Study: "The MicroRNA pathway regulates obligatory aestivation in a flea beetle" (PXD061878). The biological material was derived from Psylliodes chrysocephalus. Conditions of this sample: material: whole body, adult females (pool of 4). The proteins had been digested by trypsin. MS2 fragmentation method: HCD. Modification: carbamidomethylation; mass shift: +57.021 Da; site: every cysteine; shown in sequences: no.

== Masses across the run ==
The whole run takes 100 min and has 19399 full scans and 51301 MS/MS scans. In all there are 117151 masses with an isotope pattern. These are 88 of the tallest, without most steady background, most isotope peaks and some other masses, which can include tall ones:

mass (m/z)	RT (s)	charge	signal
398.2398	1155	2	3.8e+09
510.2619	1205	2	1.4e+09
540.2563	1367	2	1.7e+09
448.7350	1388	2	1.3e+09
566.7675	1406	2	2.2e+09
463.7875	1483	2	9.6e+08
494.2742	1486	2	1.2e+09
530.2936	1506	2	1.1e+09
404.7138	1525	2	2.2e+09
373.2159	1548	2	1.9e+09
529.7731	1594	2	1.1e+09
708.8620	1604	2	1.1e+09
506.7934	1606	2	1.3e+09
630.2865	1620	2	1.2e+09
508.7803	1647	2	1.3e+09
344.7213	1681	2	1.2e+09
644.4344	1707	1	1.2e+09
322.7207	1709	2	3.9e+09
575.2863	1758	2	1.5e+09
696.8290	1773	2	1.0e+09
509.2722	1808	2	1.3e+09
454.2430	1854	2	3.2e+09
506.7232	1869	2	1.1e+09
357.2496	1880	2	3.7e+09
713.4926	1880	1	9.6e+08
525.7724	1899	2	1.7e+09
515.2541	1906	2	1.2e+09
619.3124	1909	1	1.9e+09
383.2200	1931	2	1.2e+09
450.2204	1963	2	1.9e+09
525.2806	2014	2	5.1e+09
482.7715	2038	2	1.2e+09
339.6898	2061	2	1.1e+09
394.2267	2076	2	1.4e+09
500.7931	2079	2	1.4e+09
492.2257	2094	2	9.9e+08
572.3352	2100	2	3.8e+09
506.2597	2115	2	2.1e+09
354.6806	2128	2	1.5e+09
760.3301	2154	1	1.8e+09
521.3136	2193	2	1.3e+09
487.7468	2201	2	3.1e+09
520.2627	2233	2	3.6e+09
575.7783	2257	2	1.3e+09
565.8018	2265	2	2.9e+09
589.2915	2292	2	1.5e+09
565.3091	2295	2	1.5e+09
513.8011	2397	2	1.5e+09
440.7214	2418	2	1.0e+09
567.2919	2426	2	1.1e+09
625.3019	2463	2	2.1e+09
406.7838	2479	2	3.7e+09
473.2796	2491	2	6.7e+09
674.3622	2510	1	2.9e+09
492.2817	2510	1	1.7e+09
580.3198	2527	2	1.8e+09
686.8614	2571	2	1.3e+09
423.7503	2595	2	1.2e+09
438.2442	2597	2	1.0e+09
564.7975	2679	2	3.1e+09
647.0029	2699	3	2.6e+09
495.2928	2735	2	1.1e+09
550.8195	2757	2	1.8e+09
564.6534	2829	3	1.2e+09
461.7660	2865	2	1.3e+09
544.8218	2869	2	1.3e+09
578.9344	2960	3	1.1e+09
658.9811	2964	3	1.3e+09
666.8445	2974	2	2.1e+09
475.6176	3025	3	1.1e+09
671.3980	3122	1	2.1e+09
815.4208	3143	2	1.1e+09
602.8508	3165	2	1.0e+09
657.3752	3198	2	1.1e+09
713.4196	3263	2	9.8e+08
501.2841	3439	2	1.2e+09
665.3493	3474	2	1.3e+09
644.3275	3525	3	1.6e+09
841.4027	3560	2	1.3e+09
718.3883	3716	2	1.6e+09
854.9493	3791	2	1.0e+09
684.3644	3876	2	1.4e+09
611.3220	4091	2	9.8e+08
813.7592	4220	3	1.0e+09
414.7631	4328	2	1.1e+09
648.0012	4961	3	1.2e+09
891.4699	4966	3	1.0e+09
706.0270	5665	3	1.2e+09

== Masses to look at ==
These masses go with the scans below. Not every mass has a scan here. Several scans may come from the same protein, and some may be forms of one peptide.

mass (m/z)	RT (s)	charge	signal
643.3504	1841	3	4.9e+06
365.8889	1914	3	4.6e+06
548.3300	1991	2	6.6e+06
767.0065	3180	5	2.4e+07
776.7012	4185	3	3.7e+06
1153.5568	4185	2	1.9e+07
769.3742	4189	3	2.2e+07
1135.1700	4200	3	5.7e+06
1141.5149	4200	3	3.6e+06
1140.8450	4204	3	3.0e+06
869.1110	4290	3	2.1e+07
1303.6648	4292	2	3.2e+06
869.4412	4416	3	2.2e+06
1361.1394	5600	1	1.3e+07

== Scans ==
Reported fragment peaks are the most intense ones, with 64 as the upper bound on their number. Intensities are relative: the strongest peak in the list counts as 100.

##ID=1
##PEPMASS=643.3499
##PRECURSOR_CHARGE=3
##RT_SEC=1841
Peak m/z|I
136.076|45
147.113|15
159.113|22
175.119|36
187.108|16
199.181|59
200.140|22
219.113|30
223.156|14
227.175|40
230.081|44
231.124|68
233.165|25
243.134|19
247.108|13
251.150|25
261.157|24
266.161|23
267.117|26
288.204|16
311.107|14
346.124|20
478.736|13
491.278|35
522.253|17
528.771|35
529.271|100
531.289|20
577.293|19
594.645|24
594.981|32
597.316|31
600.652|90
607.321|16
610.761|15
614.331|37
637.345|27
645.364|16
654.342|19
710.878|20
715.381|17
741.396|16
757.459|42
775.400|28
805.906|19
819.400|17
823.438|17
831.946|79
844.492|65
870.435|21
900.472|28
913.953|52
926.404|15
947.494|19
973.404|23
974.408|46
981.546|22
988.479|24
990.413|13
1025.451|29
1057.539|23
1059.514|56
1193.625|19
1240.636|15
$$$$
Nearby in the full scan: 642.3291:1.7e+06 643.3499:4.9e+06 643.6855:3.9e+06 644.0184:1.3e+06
Marked peaks: 175.119 y1, 266.161 b2, 288.204 y2, 491.278 y8(2+), 531.289 y4, 577.293 b10-18(2+), 597.316 y10(2+), 600.652 y15(3+), 637.345 parent-18(3+), 654.342 y11(2+), 710.878 y12(2+), 757.459 y6, 775.400 y13(2+), 823.438 y14-17(2+), 831.946 y14(2+), 844.492 y7, 900.472 y15(2+), 947.494 b8, 981.546 y8, 1193.625 y10
Top candidate: KHLEINPDHSIIENLR, 99%
From: Heat shock protein 83 (PSYICH_LOCUS6108, A0A9P0GD21)

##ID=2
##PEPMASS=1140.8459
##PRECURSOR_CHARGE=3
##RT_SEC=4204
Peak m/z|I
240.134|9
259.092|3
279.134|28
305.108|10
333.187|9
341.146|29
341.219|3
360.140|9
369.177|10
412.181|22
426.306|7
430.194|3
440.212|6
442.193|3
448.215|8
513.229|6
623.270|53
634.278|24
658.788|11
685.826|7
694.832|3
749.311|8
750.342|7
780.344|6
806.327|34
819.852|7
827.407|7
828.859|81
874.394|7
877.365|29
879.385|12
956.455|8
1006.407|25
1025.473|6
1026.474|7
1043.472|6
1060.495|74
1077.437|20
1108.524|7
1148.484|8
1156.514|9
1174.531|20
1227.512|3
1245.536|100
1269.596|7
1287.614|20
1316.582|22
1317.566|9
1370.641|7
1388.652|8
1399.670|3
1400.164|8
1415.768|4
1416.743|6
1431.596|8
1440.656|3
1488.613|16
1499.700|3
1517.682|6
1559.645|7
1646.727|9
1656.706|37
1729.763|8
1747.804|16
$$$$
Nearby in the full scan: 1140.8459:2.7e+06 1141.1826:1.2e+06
Marked peaks: 240.134 internal APA, 259.092 internal EE, 333.187 y3, 341.146 internal GDAP, 341.219 b4, 360.140 internal TEE, 369.177 internal PAAE, 440.212 internal PAAEA, 448.215 y4, 623.270 y13(2+), 634.278 y6, 658.788 y14(2+), 749.311 y7, 780.344 y17(2+), 806.327 y8, 827.407 b8, 877.365 y9, 956.455 b9, 1006.407 y10, 1025.473 b10-18, 1026.474 b10-18 13C, 1043.472 b10, 1077.437 y11, 1148.484 y12, 1156.514 b11-18, 1174.531 b11, 1227.512 y13-18, 1245.536 y13, 1269.596 b12-18, 1287.614 b12, 1316.582 y14, 1370.641 b13-18, 1388.652 b13, 1431.596 y15, 1488.613 y16, 1499.700 b14-18, 1517.682 b14, 1559.645 y17, 1646.727 b15, 1729.763 b16-18, 1747.804 b16
Top candidate: LGLGIDEEESMLTEETP[Oxidation]AGDAPAAEAGDGEDASR picked at isotope +1, 90%
From: Heat shock protein 83 (PSYICH_LOCUS6108, A0A9P0GD21)

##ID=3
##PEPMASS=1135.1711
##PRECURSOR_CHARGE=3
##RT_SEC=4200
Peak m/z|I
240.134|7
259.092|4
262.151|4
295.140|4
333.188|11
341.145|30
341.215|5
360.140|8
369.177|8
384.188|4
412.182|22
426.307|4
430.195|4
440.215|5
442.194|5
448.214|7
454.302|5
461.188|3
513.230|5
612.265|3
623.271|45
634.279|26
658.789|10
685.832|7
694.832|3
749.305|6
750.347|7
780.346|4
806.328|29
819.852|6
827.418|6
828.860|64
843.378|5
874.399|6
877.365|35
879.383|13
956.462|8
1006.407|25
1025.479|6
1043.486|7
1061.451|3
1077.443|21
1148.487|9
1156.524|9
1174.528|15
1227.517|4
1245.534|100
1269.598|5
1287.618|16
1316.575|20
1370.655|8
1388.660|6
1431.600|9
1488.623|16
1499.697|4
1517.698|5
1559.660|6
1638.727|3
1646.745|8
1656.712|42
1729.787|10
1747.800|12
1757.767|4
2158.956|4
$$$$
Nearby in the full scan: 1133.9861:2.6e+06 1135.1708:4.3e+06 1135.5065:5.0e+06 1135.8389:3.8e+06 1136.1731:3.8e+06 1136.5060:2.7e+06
Marked peaks: 240.134 internal APA, 259.092 internal EE, 262.151 y2, 333.188 y3, 341.145 internal PAGD, 341.215 b4, 360.140 internal TEE, 369.177 internal PAAE, 412.182 internal PAGDA, 426.307 a5, 440.215 internal PAAEA, 448.214 y4, 454.302 b5, 461.188 internal TEET, 623.271 y13(2+), 634.279 y6, 658.789 y14(2+), 749.305 y7, 806.328 y8, 819.852 y18-18(2+), 827.418 b8, 828.860 y18(2+), 877.365 y9, 879.383 y19(2+), 956.462 b9, 1006.407 y10, 1025.479 b10-18, 1043.486 b10, 1077.443 y11, 1148.487 y12, 1156.524 b11-18, 1174.528 b11, 1227.517 y13-18, 1245.534 y13, 1269.598 b12-18, 1287.618 b12, 1316.575 y14, 1370.655 b13-18, 1388.660 b13, 1431.600 y15, 1488.623 y16, 1499.697 b14-18, 1517.698 b14, 1559.660 y17, 1646.745 b15, 1656.712 y18, 1729.787 b16-18, 1747.800 b16, 1757.767 y19, 2158.956 b21
Top candidate: LGLGIDEEESMLTEETPAGDAPAAEAGDGEDASR, 99%
From: Heat shock protein 83 (PSYICH_LOCUS6108, A0A9P0GD21)

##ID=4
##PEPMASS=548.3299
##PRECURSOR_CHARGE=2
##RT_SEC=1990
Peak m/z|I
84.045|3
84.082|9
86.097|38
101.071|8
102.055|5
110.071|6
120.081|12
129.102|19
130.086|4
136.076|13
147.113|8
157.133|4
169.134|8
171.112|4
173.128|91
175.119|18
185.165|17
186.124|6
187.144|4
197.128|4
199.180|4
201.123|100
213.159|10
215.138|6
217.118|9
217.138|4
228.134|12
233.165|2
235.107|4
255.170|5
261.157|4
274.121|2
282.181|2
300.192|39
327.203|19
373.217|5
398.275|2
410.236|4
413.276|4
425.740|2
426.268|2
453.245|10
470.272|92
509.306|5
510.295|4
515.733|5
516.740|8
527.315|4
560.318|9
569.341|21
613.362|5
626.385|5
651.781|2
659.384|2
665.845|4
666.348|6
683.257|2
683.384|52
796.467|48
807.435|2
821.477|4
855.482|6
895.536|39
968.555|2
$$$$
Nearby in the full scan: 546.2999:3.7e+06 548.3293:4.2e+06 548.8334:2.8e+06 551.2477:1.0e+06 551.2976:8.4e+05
Marked peaks: 86.097 imm(L/I), 169.134 internal VP-28, 173.128 a2, 175.119 y1, 185.165 internal VL-28, 197.128 internal VP, 201.123 b2, 213.159 internal VL, 228.134 internal LN, 282.181 b3-18, 300.192 b3, 327.203 internal VLN, 373.217 y3, 413.276 b4, 426.268 internal VVLN, 453.245 y4-17, 470.272 y4, 509.306 b5-18, 510.295 b5-17, 527.315 b5, 569.341 y5, 626.385 b6, 683.384 y6, 796.467 y7, 895.536 y8
Top candidate: TVVLNVPPTR, 99%
From: Mitochondrial-processing peptidase subunit beta (PSYICH_LOCUS8300, A0A9P0CSJ0)

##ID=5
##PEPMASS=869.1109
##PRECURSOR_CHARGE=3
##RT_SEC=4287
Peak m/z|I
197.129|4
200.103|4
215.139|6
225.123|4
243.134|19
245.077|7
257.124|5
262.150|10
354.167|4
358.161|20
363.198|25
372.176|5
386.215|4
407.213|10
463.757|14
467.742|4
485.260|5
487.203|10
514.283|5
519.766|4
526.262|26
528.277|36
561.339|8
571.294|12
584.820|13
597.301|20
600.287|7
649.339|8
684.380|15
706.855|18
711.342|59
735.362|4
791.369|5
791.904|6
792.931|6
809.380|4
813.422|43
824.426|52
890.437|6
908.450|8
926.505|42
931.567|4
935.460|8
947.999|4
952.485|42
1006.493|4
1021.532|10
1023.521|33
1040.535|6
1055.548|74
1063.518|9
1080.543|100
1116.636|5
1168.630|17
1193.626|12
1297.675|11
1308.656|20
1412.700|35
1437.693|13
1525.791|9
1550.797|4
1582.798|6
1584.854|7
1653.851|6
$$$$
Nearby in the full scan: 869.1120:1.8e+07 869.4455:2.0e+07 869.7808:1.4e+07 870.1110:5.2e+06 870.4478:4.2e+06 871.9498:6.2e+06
Marked peaks: 200.103 internal AQ, 215.139 internal LE-28, 225.123 internal LE-18, 243.134 internal LE, 245.077 internal ED, 257.124 internal GAQ, 262.150 y2, 354.167 internal EIE-18, 358.161 internal IED, 363.198 y3, 372.176 internal EIE, 386.215 b3, 407.213 b7(2+), 463.757 b8(2+), 467.742 y8-18(2+), 485.260 internal LEIE, 487.203 internal EIED, 519.766 b9-17(2+), 526.262 y4, 528.277 b9(2+), 571.294 b5, 584.820 b10(2+), 597.301 y5, 649.339 b11(2+), 684.380 b6, 706.855 b12(2+), 711.342 y6, 791.904 b14(2+), 813.422 b7, 824.426 y7, 926.505 b8, 935.460 y8-17, 947.999 b17(2+), 952.485 y8, 1006.493 y9-17, 1023.521 y9, 1040.535 b19(2+), 1055.548 b9, 1063.518 y10-17, 1080.543 y10, 1168.630 b10, 1193.626 y11, 1297.675 b11, 1308.656 y12, 1412.700 b12, 1437.693 y13, 1525.791 b13, 1582.798 b14, 1653.851 b15
Top candidate: RTQGQLEIEIEDLGAQLNAYTSR, 99%
From: Mitochondrial-processing peptidase subunit beta (PSYICH_LOCUS8300, A0A9P0CSJ0)
Further peaks fit a co-eluting peptide: GHVEADVTVIPLEEGQGTLVGPIFK/3 at m/z 869.14, with 561.339 y5, 809.380 b8, 908.450 b9, 931.567 y9, 1021.532 b10, 1116.636 y11, 1584.854 y15

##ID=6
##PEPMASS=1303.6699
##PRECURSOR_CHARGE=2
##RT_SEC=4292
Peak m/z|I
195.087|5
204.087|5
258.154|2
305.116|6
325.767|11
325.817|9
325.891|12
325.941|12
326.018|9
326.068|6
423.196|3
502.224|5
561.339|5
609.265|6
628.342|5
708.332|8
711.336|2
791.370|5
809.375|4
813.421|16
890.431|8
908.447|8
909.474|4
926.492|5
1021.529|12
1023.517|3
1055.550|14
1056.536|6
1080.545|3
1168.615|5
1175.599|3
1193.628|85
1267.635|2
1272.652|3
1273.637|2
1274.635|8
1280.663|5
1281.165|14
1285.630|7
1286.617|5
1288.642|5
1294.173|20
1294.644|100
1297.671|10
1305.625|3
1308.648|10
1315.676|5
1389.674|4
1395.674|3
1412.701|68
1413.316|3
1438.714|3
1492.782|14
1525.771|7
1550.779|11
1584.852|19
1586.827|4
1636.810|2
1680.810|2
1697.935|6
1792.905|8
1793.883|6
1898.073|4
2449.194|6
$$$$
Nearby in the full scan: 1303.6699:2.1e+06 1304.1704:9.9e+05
Marked peaks: 258.154 b2, 711.336 y6, 813.421 b7, 909.474 b8-17, 926.492 b8, 1023.517 y9, 1055.550 b9, 1080.545 y10, 1168.615 b10, 1175.599 y11-18, 1193.628 y11, 1280.663 b11-17, 1294.173 parent-18(2+), 1294.644 parent-17(2+), 1297.671 b11, 1308.648 y12, 1395.674 b12-17, 1412.701 b12, 1525.771 b13, 1550.779 y14, 1636.810 b15-17, 1792.905 y16, 2449.194 y22
Top candidate: RTQGQLEIEIEDLGAQLNAYTSR picked at isotope +1, 99%
From: Mitochondrial-processing peptidase subunit beta (PSYICH_LOCUS8300, A0A9P0CSJ0)

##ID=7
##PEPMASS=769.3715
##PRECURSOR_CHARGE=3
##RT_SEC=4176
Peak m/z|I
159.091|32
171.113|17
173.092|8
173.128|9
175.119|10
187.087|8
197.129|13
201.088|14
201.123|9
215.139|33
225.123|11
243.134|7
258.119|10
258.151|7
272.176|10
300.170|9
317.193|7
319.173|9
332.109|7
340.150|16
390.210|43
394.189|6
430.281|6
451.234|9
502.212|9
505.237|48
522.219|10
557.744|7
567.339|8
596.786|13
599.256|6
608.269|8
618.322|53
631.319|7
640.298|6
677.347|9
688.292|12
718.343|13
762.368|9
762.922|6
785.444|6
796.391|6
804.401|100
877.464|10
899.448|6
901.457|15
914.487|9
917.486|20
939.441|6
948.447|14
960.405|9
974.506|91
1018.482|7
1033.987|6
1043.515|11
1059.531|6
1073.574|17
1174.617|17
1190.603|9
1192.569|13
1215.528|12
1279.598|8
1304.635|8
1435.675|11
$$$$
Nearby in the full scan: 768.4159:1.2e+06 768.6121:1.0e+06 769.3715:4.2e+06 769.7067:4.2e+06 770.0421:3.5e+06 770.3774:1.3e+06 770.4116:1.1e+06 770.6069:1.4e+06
Marked peaks: 159.091 imm(W), 171.113 b2, 173.092 internal TA, 173.128 internal TV-28, 175.119 y1, 201.123 internal TV, 272.176 internal IW-28, 300.170 internal IW, 319.173 y3, 332.109 internal SED, 390.210 y4, 394.189 y7-17(2+), 502.212 b5, 505.237 y5, 618.322 y6, 688.292 b6, 804.401 y7, 917.486 y8, 960.405 b9, 974.506 y9, 1073.574 y10, 1174.617 y11, 1215.528 b12-18
Top candidate: VASEDWGSQTATVGIWIDAGSR, 99%
From: Mitochondrial-processing peptidase subunit beta (PSYICH_LOCUS8300, A0A9P0CSJ0)
Further peaks fit a co-eluting peptide: AWSPFWMCGPGLK/2 at m/z 768.86, with 631.319 y6, 762.368 y7, 948.447 y8, 1192.569 y10, 1279.598 y11

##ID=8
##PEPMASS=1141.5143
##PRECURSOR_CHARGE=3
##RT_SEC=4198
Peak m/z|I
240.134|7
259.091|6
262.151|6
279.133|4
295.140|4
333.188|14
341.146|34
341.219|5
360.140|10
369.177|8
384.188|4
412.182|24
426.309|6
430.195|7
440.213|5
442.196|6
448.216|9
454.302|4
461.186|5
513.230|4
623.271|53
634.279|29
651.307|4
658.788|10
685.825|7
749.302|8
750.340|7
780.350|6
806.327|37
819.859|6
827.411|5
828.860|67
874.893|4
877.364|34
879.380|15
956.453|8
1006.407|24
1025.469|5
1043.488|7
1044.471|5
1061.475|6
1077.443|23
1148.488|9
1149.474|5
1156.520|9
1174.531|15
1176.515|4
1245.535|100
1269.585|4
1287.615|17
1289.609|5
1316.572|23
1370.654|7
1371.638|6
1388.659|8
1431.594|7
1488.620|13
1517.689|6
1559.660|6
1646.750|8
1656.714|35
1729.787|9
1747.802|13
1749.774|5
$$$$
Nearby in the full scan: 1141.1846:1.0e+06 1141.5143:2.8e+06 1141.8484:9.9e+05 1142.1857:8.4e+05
Marked peaks: 240.134 internal APA, 259.091 internal EE, 262.151 y2, 333.188 y3, 341.146 internal GDAP, 341.219 b4, 360.140 internal TEE, 369.177 internal PAAE, 426.309 a5, 440.213 internal PAAEA, 448.216 y4, 454.302 b5, 461.186 internal TEET, 623.271 y13(2+), 634.279 y6, 658.788 y14(2+), 749.302 y7, 806.327 y8, 827.411 b8, 877.364 y9, 956.453 b9, 1006.407 y10, 1025.469 b10-18, 1043.488 b10, 1077.443 y11, 1148.488 y12, 1156.520 b11-18, 1174.531 b11, 1245.535 y13, 1287.615 b12, 1316.572 y14, 1370.654 b13-18, 1388.659 b13, 1431.594 y15, 1488.620 y16, 1559.660 y17, 1646.750 b15, 1729.787 b16-18, 1747.802 b16
Top candidate: LGLGIDEEESMLTEETP[Oxidation]AGDAPAAEAGDGEDASR picked at isotope +3, 90%
From: Heat shock protein 83 (PSYICH_LOCUS6108, A0A9P0GD21)

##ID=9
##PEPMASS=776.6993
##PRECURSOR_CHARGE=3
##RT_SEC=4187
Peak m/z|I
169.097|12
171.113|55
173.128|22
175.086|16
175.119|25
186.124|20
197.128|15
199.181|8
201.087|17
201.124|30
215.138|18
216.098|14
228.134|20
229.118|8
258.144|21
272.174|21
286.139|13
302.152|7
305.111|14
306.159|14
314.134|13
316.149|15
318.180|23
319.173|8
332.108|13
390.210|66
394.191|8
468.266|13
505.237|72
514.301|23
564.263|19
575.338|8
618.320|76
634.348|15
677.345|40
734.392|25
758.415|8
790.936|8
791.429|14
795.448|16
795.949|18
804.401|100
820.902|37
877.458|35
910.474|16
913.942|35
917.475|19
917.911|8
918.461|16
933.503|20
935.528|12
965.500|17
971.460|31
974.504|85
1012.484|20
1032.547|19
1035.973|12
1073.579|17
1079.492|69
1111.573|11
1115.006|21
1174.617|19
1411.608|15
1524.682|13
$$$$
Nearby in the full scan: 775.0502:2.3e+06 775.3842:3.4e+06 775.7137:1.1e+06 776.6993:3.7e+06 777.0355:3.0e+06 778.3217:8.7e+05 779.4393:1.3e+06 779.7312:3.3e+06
Marked peaks: none made
Top candidate: no reliable match

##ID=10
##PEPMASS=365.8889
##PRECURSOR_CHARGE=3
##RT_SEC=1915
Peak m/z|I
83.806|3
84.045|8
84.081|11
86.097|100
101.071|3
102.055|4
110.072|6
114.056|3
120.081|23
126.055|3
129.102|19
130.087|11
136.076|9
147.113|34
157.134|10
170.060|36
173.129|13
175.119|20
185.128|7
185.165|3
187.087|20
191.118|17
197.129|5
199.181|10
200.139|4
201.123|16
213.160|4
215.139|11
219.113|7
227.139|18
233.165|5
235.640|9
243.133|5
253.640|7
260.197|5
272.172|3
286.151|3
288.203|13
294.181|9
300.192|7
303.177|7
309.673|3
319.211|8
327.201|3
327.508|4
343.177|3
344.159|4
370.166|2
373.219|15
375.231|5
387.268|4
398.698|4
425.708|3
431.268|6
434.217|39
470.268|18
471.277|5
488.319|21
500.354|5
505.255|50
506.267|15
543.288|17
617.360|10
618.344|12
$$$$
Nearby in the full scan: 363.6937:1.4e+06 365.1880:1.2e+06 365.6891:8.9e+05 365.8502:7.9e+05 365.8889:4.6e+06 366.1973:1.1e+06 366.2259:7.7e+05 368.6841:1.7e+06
The same neutral mass as scan 4, in a different charge state. Recurring here: that scan's b2, b3, y1, y3 and y4.
Marked peaks: 86.097 imm(L/I), 173.129 a2, 175.119 y1, 201.123 b2, 235.640 y4(2+), 294.181 internal VPP, 300.192 b3, 327.201 internal VLN, 373.219 y3, 470.268 y4
Top candidate: TVVLNVPPTR, 95%
From: Mitochondrial-processing peptidase subunit beta (PSYICH_LOCUS8300, A0A9P0CSJ0)

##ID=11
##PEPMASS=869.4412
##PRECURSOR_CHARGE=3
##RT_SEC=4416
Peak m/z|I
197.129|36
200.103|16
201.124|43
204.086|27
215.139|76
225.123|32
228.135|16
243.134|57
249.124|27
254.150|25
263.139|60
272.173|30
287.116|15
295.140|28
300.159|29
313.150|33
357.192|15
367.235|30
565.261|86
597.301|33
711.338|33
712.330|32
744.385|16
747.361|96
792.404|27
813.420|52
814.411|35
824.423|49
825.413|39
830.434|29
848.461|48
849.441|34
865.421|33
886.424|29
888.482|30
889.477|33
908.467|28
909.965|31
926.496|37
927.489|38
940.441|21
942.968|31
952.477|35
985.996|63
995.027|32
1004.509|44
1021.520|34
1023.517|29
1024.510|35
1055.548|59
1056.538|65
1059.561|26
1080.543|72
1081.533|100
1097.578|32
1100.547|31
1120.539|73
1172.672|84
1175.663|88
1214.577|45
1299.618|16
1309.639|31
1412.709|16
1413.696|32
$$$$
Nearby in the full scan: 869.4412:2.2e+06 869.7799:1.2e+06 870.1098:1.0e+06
Marked peaks: 597.301 y5, 711.338 y6, 792.404 b14(2+), 814.411 b7, 824.423 y7, 927.489 b8, 952.477 y8, 1023.517 y9, 1056.538 b9, 1080.543 y10, 1413.696 b12
Top candidate: RTQ[Deamidated]GQLEIEIEDLGAQLNAYTSR, 20% or RTQGQ[Deamidated]LEIEIEDLGAQLNAYTSR, 20% or RTQGQLEIEIEDLGAQLN[Deamidated]AYTSR, 10% or RTQGQLEIEIEDLGAQ[Deamidated]LNAYTSR, 5%
From: Mitochondrial-processing peptidase subunit beta (PSYICH_LOCUS8300, A0A9P0CSJ0), if the peptide is right

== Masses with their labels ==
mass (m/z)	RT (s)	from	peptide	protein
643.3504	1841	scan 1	KHLEINPDHSIIENLR	Heat shock protein 83 (A0A9P0GD21)
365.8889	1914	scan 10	TVVLNVPPTR	Mitochondrial-processing peptidase subunit beta (A0A9P0CSJ0)
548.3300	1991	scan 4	TVVLNVPPTR	Mitochondrial-processing peptidase subunit beta (A0A9P0CSJ0)
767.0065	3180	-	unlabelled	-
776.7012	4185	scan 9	unlabelled	-
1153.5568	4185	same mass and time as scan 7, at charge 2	VASEDWGSQTATVGIWIDAGSR	Mitochondrial-processing peptidase subunit beta (A0A9P0CSJ0)
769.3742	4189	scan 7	VASEDWGSQTATVGIWIDAGSR	Mitochondrial-processing peptidase subunit beta (A0A9P0CSJ0)
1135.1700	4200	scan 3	LGLGIDEEESMLTEETPAGDAPAAEAGDGEDASR	Heat shock protein 83 (A0A9P0GD21)
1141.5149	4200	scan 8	LGLGIDEEESMLTEETP[Oxidation]AGDAPAAEAGDGEDASR picked at isotope +3	Heat shock protein 83 (A0A9P0GD21)
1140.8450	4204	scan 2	LGLGIDEEESMLTEETP[Oxidation]AGDAPAAEAGDGEDASR picked at isotope +1	Heat shock protein 83 (A0A9P0GD21)
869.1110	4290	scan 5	RTQGQLEIEIEDLGAQLNAYTSR	Mitochondrial-processing peptidase subunit beta (A0A9P0CSJ0)
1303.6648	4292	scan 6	RTQGQLEIEIEDLGAQLNAYTSR picked at isotope +1	Mitochondrial-processing peptidase subunit beta (A0A9P0CSJ0)
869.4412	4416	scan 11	RTQ[Deamidated]GQLEIEIEDLGAQLNAYTSR (only a guess)	Mitochondrial-processing peptidase subunit beta (A0A9P0CSJ0), if the peptide is right
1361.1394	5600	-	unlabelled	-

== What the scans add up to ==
- Scans 1, 2, 3 and 8: 2 peptides of Heat shock protein 83 (PSYICH_LOCUS6108, A0A9P0GD21). These scans cover residues 619-634 and 681-714 of its 719 residues.
- Scans 4, 5, 6, 7 and 10: 3 peptides of Mitochondrial-processing peptidase subunit beta (PSYICH_LOCUS8300, A0A9P0CSJ0). These scans cover residues 39-48, 58-79 and 103-125 of its 430 residues. Scan 11 may belong here too.